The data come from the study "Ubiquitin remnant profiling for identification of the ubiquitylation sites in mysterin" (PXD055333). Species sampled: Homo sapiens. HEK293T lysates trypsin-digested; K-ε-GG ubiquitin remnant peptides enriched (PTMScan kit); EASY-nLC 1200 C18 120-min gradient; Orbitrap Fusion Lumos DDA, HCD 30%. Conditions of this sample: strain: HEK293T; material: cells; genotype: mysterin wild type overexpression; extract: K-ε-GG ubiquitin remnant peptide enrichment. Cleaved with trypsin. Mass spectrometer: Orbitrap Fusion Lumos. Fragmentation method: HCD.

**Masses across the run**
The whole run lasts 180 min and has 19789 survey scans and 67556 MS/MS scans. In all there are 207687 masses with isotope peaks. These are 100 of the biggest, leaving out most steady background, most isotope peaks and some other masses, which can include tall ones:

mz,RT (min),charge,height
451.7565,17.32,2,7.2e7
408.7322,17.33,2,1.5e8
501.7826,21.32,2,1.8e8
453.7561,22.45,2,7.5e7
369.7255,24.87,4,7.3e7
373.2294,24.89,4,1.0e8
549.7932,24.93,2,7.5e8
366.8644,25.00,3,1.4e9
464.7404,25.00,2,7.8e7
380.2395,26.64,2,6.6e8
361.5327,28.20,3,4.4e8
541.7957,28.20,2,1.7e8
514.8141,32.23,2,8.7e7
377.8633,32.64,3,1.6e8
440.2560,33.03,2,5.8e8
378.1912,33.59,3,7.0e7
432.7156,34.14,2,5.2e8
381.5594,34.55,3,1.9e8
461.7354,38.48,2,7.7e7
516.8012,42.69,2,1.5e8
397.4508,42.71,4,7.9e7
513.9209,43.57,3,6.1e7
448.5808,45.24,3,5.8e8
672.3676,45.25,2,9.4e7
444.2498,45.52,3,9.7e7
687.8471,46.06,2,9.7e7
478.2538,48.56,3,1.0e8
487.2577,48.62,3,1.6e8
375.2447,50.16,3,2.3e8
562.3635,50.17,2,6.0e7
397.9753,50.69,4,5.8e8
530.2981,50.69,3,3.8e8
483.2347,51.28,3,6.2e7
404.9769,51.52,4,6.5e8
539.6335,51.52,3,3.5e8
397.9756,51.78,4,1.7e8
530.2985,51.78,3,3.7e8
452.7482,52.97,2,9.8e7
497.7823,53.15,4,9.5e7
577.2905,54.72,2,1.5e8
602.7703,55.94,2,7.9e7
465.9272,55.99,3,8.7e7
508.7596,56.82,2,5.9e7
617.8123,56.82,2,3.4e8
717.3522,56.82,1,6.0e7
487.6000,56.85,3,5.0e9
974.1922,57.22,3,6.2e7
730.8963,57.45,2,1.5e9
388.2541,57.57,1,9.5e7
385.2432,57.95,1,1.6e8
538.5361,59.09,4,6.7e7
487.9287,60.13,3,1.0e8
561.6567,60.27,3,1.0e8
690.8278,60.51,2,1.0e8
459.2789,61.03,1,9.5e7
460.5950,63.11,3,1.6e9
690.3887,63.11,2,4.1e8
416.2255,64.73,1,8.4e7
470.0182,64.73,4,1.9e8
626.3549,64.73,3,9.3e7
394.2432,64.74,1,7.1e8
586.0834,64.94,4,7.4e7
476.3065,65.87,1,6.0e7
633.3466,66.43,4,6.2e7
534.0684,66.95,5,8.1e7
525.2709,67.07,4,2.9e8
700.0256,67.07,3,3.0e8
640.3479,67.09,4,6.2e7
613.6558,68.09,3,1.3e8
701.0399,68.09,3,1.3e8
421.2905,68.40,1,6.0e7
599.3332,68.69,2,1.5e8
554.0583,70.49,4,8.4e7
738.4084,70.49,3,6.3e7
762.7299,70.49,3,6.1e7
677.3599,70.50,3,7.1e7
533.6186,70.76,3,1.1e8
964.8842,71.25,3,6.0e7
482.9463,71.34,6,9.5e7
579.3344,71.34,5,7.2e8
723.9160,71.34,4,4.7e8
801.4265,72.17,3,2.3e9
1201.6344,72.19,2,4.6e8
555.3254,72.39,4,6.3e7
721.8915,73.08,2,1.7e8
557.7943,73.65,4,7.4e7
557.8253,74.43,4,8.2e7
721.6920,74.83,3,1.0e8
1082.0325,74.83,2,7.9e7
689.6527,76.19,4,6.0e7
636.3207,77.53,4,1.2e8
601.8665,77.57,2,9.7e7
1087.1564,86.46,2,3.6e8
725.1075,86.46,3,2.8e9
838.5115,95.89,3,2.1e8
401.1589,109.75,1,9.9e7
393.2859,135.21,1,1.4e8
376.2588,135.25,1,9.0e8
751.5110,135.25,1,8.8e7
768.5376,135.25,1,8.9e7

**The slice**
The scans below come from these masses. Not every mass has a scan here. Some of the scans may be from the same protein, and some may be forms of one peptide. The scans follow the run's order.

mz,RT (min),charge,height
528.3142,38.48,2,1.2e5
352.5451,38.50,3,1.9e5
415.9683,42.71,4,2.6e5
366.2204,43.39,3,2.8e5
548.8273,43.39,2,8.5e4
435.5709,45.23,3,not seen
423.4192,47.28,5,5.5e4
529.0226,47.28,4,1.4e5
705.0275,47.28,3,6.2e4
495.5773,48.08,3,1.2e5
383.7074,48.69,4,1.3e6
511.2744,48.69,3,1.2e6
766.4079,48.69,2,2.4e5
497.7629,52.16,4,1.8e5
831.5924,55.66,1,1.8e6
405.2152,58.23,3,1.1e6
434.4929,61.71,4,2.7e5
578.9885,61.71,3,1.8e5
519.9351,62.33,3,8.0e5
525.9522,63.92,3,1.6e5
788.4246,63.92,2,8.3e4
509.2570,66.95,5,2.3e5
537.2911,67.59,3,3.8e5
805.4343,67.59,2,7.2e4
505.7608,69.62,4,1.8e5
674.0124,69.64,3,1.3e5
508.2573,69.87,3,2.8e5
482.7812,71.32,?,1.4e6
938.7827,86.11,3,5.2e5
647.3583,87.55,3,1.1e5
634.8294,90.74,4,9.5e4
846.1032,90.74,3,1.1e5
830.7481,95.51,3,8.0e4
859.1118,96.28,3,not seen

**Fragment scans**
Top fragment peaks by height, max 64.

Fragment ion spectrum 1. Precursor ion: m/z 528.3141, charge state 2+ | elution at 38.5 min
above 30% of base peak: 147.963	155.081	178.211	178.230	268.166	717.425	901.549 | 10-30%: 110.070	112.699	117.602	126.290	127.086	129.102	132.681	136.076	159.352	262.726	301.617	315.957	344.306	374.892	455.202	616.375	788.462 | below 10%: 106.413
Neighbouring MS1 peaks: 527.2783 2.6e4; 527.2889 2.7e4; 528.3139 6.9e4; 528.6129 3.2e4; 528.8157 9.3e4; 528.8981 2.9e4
Peptide matches:
  GPLATGGIK(+114.04)K | probable
From: Translation machinery-associated protein 7B (TMA7B, A0A024R1R8) (or a close relative)
Ion assignments: 616.375 y_5, 717.425 y_6 +T, 788.462 y_7 +A, 901.549 y_8 +L, 155.081 b_2 +GP, 268.166 b_3 +L, 129.102 y_1-H2O, 127.086 a_2

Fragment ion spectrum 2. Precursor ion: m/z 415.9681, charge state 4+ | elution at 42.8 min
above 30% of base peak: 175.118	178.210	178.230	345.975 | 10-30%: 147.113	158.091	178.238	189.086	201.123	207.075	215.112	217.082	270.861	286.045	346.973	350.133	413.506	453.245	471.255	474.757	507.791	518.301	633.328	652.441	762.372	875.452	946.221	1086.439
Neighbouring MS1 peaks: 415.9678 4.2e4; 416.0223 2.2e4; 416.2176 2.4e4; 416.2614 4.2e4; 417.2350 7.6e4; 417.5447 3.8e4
Peptide matches:
  KGPSTVTDLEDTK(+114.04)R | probable
From: AP-2 complex subunit alpha-2 (AP2A2, O94973)
Ion assignments: 175.118 y_1 +R, 518.301 y_3 +TK(+114.04), 633.328 y_4 +D, 762.372 y_5 +E, 875.452 y_6 +L, 471.255 b_5, 158.091 y_1-NH3, 453.245 b_5-H2O

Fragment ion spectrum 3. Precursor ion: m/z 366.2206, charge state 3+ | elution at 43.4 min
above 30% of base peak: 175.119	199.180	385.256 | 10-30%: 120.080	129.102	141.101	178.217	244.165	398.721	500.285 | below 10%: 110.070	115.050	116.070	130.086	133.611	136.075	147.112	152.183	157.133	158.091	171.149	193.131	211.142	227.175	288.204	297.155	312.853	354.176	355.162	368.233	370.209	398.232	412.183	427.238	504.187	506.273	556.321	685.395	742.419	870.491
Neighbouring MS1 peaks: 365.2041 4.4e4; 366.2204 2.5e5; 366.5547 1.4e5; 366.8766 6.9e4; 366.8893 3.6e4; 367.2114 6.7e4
Peptide matches:
  IIQK(+114.04)DPLR | confident
From: Long-chain fatty acid transport protein 4 (SLC27A4, Q6P1M0)
Ion assignments: 175.119 y_1 +R, 288.204 y_2 +L, 385.256 y_3 +P, 193.131 y_3^2+, 500.285 y_4 +D, 742.419 y_5 +K(+114.04), 870.491 y_6 +Q, 227.175 b_2 +II, 158.091 y_1-NH3, 368.233 y_3-NH3, 427.238 y_6-NH3^2+, 199.180 a_2, 211.142 internal-PL

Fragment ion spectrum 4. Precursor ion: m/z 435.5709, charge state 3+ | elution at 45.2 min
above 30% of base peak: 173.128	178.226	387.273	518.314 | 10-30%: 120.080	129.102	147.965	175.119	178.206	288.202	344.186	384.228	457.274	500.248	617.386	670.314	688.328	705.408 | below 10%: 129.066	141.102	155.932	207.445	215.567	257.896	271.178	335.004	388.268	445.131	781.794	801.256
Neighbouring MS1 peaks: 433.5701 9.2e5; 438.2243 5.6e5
Peptide matches:
  K(+114.04)QESTVMVLR | confident
From: Poly(U)-binding-splicing factor PUF60 (PUF60, Q9UHX1)
Ion assignments: 175.119 y_1 +R, 288.202 y_2 +L, 387.273 y_3 +V, 518.314 y_4 +M, 617.386 y_5 +V, 500.248 b_3 +K(+114.04)QE, 688.328 b_5 +ST, 271.178 y_2-NH3, 670.314 b_5-H2O

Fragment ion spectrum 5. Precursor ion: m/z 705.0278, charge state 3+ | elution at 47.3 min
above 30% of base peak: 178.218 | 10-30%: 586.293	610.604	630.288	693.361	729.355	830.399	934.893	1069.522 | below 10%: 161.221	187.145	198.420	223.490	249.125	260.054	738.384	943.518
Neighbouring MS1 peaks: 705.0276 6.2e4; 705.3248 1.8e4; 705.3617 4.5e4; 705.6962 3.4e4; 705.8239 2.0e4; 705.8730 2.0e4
Peptide matches:
  GTK(+114.04)HLSPYATLTVGDSSHK | probable
From: Extended synaptotagmin-1 (ESYT1, Q9BSJ8)
Ion assignments: 630.288 y_6, 729.355 y_7 +V, 830.399 y_8 +T, 738.384 b_6, 1069.522 b_9 +PYA

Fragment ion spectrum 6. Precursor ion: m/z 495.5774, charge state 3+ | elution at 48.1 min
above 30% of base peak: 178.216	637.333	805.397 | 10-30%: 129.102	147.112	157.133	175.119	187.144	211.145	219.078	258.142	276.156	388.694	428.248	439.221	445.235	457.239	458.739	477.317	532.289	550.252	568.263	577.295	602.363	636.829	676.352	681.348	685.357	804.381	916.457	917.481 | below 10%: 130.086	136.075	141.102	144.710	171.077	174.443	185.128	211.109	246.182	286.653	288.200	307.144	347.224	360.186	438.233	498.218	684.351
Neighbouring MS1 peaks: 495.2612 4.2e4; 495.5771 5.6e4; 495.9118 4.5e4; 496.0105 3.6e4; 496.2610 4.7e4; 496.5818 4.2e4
Peptide matches:
  HK(+114.04)GYGFIEYEK | confident
From: Poly(U)-binding-splicing factor PUF60 (PUF60, Q9UHX1)
Ion assignments: 147.112 y_1 +K, 276.156 y_2 +E, 439.221 y_3 +Y, 568.263 y_4 +E, 681.348 y_5 +I, 804.381 b_6, 129.102 y_1-H2O, 130.086 y_1-NH3, 211.109 y_3-H2O^2+, 550.252 y_4-H2O, 136.075 imm. Y

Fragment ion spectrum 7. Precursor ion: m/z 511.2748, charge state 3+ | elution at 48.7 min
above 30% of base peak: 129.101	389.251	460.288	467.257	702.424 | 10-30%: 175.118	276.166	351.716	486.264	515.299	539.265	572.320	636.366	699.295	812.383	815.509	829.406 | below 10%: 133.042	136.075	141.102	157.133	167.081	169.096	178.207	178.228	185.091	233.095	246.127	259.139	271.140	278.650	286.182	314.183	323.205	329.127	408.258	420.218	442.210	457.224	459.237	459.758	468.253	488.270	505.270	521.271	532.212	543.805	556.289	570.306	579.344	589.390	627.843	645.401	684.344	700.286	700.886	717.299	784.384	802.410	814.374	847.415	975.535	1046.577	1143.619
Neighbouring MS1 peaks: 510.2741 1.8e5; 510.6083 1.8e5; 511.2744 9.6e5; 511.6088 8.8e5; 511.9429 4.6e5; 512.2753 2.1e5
Peptide matches:
  EMKPAC(+57.02)IK(+114.04)ALTR | confident
From: Mitochondrial Rho GTPase 1 (RHOT1, Q8IXI2)
Ion assignments: 175.118 y_1 +R, 276.166 y_2 +T, 389.251 y_3 +L, 460.288 y_4 +A, 702.424 y_5 +K(+114.04), 351.716 y_5^2+, 815.509 y_6 +I, 408.258 y_6^2+, 975.535 y_7 +C(+57.02), 488.270 y_7^2+, 1046.577 y_8 +A, 1143.619 y_9 +P, 572.320 y_9^2+, 636.366 y_10^2+ +K, 717.299 b_6, 259.139 y_2-NH3, 627.843 y_10-NH3^2+, 539.265 b_5-H2O, 699.295 b_6-H2O, 700.286 b_6-NH3, 812.383 b_7-H2O, 233.095 a_2, 505.270 parent-H2O^3+, 141.102 internal-PA-CO, 169.096 internal-PA, 314.183 internal-K(+114.04)A, 329.127 internal-PAC(+57.02), 442.210 internal-PAC(+57.02)I, 457.224 internal-KPAC(+57.02), 684.344 internal-PAC(+57.02)IK(+114.04), 133.042 imm. C(cam)

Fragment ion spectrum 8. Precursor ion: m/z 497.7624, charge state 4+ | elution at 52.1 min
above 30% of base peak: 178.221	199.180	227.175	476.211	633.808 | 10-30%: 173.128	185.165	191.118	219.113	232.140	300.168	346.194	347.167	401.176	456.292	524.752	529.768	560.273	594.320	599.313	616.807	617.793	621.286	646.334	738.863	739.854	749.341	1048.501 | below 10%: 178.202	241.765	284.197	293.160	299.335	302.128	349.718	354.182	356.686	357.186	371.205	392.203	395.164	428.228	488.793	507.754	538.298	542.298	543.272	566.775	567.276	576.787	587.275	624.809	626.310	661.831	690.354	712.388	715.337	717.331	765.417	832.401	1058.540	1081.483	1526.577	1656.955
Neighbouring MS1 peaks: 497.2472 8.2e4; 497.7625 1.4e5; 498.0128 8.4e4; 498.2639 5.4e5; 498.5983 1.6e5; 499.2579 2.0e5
Peptide matches: unassigned

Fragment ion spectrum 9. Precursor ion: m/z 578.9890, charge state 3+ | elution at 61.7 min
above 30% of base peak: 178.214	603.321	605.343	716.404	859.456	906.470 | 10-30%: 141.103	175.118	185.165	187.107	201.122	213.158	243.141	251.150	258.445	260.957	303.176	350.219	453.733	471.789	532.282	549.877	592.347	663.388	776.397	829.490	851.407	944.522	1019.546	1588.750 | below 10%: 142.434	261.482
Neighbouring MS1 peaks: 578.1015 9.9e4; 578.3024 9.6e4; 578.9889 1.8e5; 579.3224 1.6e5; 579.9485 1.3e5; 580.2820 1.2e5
Peptide matches:
  IHVLEAQDLIAK(+114.04)DR | confident
From: Extended synaptotagmin-1 (ESYT1, Q9BSJ8)
Ion assignments: 175.118 y_1 +R, 532.282 y_3 +K(+114.04)D, 603.321 y_4 +A, 716.404 y_5 +I, 829.490 y_6 +L, 944.522 y_7 +D, 251.150 b_2 +IH, 350.219 b_3 +V, 592.347 b_5 +LE, 663.388 b_6 +A, 906.470 b_8 +QD, 453.733 b_8^2+, 1019.546 b_9 +L, 185.165 internal-VL-CO, 213.158 internal-VL

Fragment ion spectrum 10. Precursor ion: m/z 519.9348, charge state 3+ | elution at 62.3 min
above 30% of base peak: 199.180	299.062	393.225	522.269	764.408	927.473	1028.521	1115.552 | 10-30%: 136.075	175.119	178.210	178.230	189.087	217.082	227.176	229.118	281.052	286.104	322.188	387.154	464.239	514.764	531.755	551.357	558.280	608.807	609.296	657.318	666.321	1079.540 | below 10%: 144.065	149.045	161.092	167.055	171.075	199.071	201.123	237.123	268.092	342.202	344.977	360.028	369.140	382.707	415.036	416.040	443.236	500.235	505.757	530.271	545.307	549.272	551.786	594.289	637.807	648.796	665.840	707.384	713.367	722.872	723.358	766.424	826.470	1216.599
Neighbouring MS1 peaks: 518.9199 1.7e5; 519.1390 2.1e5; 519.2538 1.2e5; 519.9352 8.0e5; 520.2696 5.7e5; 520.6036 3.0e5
Peptide matches:
  LLDTSTYK(+114.04)EAFR | confident
From: Phosphomevalonate kinase (PMVK, Q15126)
Ion assignments: 175.119 y_1 +R, 322.188 y_2 +F, 393.225 y_3 +A, 522.269 y_4 +E, 764.408 y_5 +K(+114.04), 382.707 y_5^2+, 927.473 y_6 +Y, 464.239 y_6^2+, 1028.521 y_7 +T, 514.764 y_7^2+, 1115.552 y_8 +S, 558.280 y_8^2+, 1216.599 y_9 +T, 608.807 y_9^2+, 666.321 y_10^2+ +D, 227.176 b_2 +LL, 342.202 b_3 +D, 505.757 y_7-H2O^2+, 549.272 y_8-H2O^2+, 657.318 y_10-H2O^2+, 199.180 a_2, 161.092 internal-TS-CO, 171.075 internal-TS-H2O, 189.087 internal-TS, 199.071 internal-DT-H2O, 201.123 internal-LD-CO, 217.082 internal-DT, 229.118 internal-LD, 594.289 internal-STYK(+114.04), 136.075 imm. Y

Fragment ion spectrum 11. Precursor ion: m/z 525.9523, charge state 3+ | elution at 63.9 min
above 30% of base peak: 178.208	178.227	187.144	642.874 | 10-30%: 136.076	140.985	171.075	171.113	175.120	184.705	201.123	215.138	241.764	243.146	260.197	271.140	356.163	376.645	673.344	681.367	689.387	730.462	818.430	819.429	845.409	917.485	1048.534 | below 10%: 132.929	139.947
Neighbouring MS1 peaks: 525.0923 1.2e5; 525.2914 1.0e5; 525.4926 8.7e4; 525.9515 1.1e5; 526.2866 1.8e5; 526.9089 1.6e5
Peptide matches:
  TLAK(+114.04)MVESQDVKI | confident
From: Bone morphogenetic protein receptor type-1A (BMPR1A, P36894)
Ion assignments: 260.197 y_2 +KI, 689.387 y_6, 818.430 y_7 +E, 917.485 y_8 +V, 1048.534 y_9 +M, 681.367 y_11^2+ +AK(+114.04), 215.138 b_2 +TL, 187.144 a_2

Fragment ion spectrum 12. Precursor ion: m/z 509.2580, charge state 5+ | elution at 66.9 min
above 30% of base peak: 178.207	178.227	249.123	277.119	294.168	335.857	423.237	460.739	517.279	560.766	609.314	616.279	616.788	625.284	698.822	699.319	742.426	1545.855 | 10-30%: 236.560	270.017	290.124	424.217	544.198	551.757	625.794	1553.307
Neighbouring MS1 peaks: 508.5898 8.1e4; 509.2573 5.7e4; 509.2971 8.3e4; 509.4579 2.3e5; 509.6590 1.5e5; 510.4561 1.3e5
Peptide matches:
  RHPDK(+114.04)TALIFEGTDTHWTFR | probable
From: Long-chain fatty acid transport protein 4 (SLC27A4, Q6P1M0)
Ion assignments: 423.237 y_3 +TFR, 609.314 y_4 +W, 424.217 y_6^2+ +TH, 560.766 y_9^2+ +GTD, 625.284 y_10^2+ +E, 698.822 y_11^2+ +F, 294.168 b_2 +RH, 460.739 b_7^2+, 517.279 b_8^2+ +L, 551.757 y_9-H2O^2+, 616.279 y_10-H2O^2+, 249.123 internal-TF, 277.119 internal-FE, 699.319 y_11^2+ 13C

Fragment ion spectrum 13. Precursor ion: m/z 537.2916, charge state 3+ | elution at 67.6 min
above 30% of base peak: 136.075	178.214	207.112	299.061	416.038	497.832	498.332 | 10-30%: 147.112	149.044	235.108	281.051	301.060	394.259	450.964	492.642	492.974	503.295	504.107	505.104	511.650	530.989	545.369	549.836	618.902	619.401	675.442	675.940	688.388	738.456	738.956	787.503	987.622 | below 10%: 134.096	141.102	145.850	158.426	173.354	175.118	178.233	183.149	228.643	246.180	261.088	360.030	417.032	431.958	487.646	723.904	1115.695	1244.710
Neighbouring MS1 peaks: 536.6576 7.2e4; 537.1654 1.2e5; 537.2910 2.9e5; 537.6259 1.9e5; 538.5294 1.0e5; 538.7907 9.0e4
Peptide matches:
  YAMEQSIK(+114.04)SVLVK | confident
From: Poly(U)-binding-splicing factor PUF60 (PUF60, Q9UHX1)
Ion assignments: 147.112 y_1 +K, 246.180 y_2 +V, 545.369 y_5 +SVL, 787.503 y_6 +K(+114.04), 394.259 y_6^2+, 987.622 y_8 +SI, 1115.695 y_9 +Q, 1244.710 y_10 +E, 688.388 y_11^2+ +M, 723.904 y_12^2+ +A, 235.108 b_2 +YA, 549.836 y_9-NH3^2+, 207.112 a_2, 136.075 imm. Y

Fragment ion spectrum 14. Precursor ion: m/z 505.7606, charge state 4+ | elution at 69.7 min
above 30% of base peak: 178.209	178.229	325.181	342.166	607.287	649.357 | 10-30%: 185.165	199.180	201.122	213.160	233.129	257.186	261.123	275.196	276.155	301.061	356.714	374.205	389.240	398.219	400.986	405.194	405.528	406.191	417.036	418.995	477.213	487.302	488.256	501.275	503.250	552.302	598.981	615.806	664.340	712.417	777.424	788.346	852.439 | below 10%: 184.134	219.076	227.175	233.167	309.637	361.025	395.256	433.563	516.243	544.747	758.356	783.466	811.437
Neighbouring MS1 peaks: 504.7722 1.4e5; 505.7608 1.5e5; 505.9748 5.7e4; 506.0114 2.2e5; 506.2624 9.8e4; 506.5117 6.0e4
Peptide matches:
  FLHC(+57.02)TEK(+114.04)DLIPYLEK | confident
From: U5 small nuclear ribonucleoprotein 200 kDa helicase (SNRNP200, O75643)
Ion assignments: 276.155 y_2 +EK, 389.240 y_3 +L, 552.302 y_4 +Y, 649.357 y_5 +P, 325.181 y_5^2+, 398.219 b_3 +FLH, 788.346 b_6 +C(+57.02)TE, 233.167 a_2, 374.205 internal-IPY, 503.250 internal-PYLE

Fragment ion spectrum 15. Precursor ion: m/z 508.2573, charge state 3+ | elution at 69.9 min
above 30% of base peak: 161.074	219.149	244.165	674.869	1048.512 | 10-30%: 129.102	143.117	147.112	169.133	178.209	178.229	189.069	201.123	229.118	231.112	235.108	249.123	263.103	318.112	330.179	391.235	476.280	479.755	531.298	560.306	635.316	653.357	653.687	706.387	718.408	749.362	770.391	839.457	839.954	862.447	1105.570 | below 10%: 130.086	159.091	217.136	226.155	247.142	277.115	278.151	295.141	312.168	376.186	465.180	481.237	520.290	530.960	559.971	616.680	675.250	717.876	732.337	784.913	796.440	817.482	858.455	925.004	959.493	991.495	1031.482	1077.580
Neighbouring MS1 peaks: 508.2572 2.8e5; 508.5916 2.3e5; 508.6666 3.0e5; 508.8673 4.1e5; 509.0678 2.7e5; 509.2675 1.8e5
Peptide matches:
  IDFVGELNDK(+114.04)MK | confident
From: Puromycin-sensitive aminopeptidase (NPEPPS, P55786) (or a close relative)
Ion assignments: 147.112 y_1 +K, 278.151 y_2 +M, 520.290 y_3 +K(+114.04), 635.316 y_4 +D, 749.362 y_5 +N, 862.447 y_6 +L, 991.495 y_7 +E, 1048.512 y_8 +G, 229.118 b_2 +ID, 376.186 b_3 +F, 129.102 y_1-H2O, 130.086 y_1-NH3, 732.337 y_5-NH3, 1031.482 y_8-NH3, 201.123 a_2

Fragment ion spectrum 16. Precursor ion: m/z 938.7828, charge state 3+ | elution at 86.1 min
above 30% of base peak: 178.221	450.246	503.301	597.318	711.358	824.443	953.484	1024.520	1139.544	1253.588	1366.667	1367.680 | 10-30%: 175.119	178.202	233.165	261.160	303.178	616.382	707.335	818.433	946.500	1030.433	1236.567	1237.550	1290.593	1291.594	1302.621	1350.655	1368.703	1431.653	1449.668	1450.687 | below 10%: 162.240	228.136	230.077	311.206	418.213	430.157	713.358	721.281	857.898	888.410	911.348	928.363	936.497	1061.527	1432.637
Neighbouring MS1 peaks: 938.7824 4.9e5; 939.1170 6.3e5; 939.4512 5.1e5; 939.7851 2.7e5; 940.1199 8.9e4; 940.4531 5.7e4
Peptide matches:
  IFK(+114.04)ISDQDNDGTLNDAELNFFQR | confident
From: Mitochondrial Rho GTPase 1 (RHOT1, Q8IXI2)
Ion assignments: 175.119 y_1 +R, 303.178 y_2 +Q, 450.246 y_3 +F, 597.318 y_4 +F, 711.358 y_5 +N, 824.443 y_6 +L, 953.484 y_7 +E, 1024.520 y_8 +A, 1139.544 y_9 +D, 1253.588 y_10 +N, 1366.667 y_11 +L, 261.160 b_2 +IF, 503.301 b_3 +K(+114.04), 616.382 b_4 +I, 818.433 b_6 +SD, 946.500 b_7 +Q, 1061.527 b_8 +D, 1290.593 b_10 +ND, 1236.567 y_10-NH3, 1450.687 y_12-NH3, 1431.653 b_12-NH3, 233.165 a_2, 228.136 internal-LN, 230.077 internal-DN, 430.157 internal-NDAE, 1291.594 b_10 13C, 1367.680 y_11 13C

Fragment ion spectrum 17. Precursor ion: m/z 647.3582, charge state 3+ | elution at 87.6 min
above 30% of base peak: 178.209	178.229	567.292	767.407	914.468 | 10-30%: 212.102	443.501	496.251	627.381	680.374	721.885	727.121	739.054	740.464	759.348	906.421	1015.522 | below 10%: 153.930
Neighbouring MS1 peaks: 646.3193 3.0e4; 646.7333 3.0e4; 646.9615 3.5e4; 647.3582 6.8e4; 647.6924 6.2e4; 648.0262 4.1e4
Peptide matches:
  K(+114.04)SLALLGQTFSLASSFR | confident
From: SURP and G-patch domain-containing protein 2 (SUGP2, Q8IX01)
Ion assignments: 496.251 y_4, 567.292 y_5 +A, 680.374 y_6 +L, 767.407 y_7 +S, 914.468 y_8 +F, 1015.522 y_9 +T, 627.381 b_5, 740.464 b_6 +L

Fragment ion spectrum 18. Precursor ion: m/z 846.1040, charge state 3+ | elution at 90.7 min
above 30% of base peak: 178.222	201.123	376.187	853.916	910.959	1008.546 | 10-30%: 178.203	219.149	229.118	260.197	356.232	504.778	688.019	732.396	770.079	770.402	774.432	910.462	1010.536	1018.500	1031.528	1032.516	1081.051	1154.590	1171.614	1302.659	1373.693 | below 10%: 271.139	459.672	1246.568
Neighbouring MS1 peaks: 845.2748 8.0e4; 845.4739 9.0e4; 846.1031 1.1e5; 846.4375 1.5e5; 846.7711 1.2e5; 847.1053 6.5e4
Peptide matches:
  DIFVK(+114.04)LTTMAMYPHVTQADLK | confident
From: Mitochondrial Rho GTPase 1 (RHOT1, Q8IXI2)
Ion assignments: 260.197 y_2 +LK, 774.432 y_7, 1008.546 y_9 +PH, 504.778 y_9^2+, 1171.614 y_10 +Y, 1302.659 y_11 +M, 1373.693 y_12 +A, 853.916 y_15^2+ +TTM, 910.462 y_16^2+ +L, 1031.528 y_17^2+ +K(+114.04), 1081.051 y_18^2+ +V, 1154.590 y_19^2+ +F, 229.118 b_2 +DI, 376.187 b_3 +F, 201.123 a_2, 356.232 internal-K(+114.04)L, 910.959 y_16^2+ 13C

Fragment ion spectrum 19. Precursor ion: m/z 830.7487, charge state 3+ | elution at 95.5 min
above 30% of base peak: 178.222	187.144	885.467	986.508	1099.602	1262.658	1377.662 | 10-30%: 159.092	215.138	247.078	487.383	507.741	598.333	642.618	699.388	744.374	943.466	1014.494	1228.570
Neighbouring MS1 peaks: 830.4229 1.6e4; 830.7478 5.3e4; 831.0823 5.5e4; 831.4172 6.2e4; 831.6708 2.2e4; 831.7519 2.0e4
Peptide matches:
  TIENK(+114.04)QDAVDYLTWTFLYR | confident
From: U5 small nuclear ribonucleoprotein 200 kDa helicase (SNRNP200, O75643)
Ion assignments: 598.333 y_4, 699.388 y_5 +T, 885.467 y_6 +W, 986.508 y_7 +T, 1099.602 y_8 +L, 1262.658 y_9 +Y, 1377.662 y_10 +D, 215.138 b_2 +TI, 943.466 b_7, 1014.494 b_8 +A, 507.741 b_8^2+, 1228.570 b_10 +VD, 187.144 a_2, 159.092 imm. W

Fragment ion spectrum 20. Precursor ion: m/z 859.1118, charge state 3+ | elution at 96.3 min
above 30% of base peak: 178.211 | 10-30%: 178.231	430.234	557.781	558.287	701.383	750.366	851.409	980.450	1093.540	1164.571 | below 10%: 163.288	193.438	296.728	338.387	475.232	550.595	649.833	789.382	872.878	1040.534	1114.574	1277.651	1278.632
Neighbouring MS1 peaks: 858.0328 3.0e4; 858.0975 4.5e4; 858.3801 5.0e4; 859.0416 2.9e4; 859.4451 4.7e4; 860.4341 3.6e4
Peptide matches:
  MK(+114.04)TLSNPLDLALALETTNSLC(+57.02)R | probable
From: SURP and G-patch domain-containing protein 2 (SUGP2, Q8IX01)
Ion assignments: 750.366 y_6, 851.409 y_7 +T, 980.450 y_8 +E, 1093.540 y_9 +L, 1164.571 y_10 +A, 1277.651 y_11 +L, 475.232 b_3 +MK(+114.04)T, 789.382 b_6 +LSN, 1114.574 b_9 +PLD, 557.781 b_9^2+, 649.833 b_11^2+ +LA, 558.287 b_9^2+ 13C

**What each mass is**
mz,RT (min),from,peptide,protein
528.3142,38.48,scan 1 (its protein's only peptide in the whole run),GPLATGGIK(+114.04)K,TMA7B (or a close relative) (rests on one peptide)
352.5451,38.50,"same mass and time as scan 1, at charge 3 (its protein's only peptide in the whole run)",GPLATGGIK(+114.04)K,TMA7B (or a close relative) (rests on one peptide)
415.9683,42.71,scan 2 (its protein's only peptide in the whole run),KGPSTVTDLEDTK(+114.04)R,AP2A2 (rests on one peptide)
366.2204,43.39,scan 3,IIQK(+114.04)DPLR,SLC27A4
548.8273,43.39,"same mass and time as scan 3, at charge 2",IIQK(+114.04)DPLR,SLC27A4
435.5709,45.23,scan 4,K(+114.04)QESTVMVLR,PUF60
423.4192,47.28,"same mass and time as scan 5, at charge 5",GTK(+114.04)HLSPYATLTVGDSSHK,ESYT1
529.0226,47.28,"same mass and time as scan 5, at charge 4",GTK(+114.04)HLSPYATLTVGDSSHK,ESYT1
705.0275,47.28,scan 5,GTK(+114.04)HLSPYATLTVGDSSHK,ESYT1
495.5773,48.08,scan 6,HK(+114.04)GYGFIEYEK,PUF60
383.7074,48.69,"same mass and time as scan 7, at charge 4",EMKPAC(+57.02)IK(+114.04)ALTR,RHOT1
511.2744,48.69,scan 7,EMKPAC(+57.02)IK(+114.04)ALTR,RHOT1
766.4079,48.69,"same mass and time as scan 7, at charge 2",EMKPAC(+57.02)IK(+114.04)ALTR,RHOT1
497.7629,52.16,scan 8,no label,-
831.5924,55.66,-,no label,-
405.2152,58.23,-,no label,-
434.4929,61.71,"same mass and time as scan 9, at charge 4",IHVLEAQDLIAK(+114.04)DR,ESYT1
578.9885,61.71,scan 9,IHVLEAQDLIAK(+114.04)DR,ESYT1
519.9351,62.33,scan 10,LLDTSTYK(+114.04)EAFR,PMVK
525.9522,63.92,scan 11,TLAK(+114.04)MVESQDVKI,BMPR1A
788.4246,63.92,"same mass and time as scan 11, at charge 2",TLAK(+114.04)MVESQDVKI,BMPR1A
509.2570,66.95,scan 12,RHPDK(+114.04)TALIFEGTDTHWTFR,SLC27A4
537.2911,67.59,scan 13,YAMEQSIK(+114.04)SVLVK,PUF60
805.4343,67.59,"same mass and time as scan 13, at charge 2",YAMEQSIK(+114.04)SVLVK,PUF60
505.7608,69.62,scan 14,FLHC(+57.02)TEK(+114.04)DLIPYLEK,SNRNP200
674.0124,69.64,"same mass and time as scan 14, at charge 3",FLHC(+57.02)TEK(+114.04)DLIPYLEK,SNRNP200
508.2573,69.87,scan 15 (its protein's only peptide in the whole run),IDFVGELNDK(+114.04)MK,NPEPPS (or a close relative) (rests on one peptide)
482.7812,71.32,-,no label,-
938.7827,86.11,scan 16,IFK(+114.04)ISDQDNDGTLNDAELNFFQR,RHOT1
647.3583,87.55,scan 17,K(+114.04)SLALLGQTFSLASSFR,SUGP2
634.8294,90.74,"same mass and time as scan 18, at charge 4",DIFVK(+114.04)LTTMAMYPHVTQADLK,RHOT1
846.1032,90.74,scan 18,DIFVK(+114.04)LTTMAMYPHVTQADLK,RHOT1
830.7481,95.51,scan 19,TIENK(+114.04)QDAVDYLTWTFLYR,SNRNP200
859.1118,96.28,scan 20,MK(+114.04)TLSNPLDLALALETTNSLC(+57.02)R,SUGP2

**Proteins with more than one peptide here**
- Scans 3 and 12: 2 peptides of Long-chain fatty acid transport protein 4 (SLC27A4, Q6P1M0). These scans cover residues 86-105 and 451-458 of its 643 residues.
- Scans 4, 6 and 13: 3 peptides of Poly(U)-binding-splicing factor PUF60 (PUF60, Q9UHX1). These scans cover residues 73-85, 266-276 and 458-467 of its 559 residues.
- Scans 5 and 9: 2 peptides of Extended synaptotagmin-1 (ESYT1, Q9BSJ8). These scans cover residues 651-664 and 815-833 of its 1104 residues.
- Scans 7, 16 and 18: 3 peptides of Mitochondrial Rho GTPase 1 (RHOT1, Q8IXI2). These scans cover residues 180-214 and 568-588 of its 618 residues.
- Scans 14 and 19: 2 peptides of U5 small nuclear ribonucleoprotein 200 kDa helicase (SNRNP200, O75643). These scans cover residues 1589-1603 and 1744-1762 of its 2136 residues.
- Scans 17 and 20: 2 peptides of SURP and G-patch domain-containing protein 2 (SUGP2, Q8IX01). These scans cover residues 456-494 of its 1082 residues.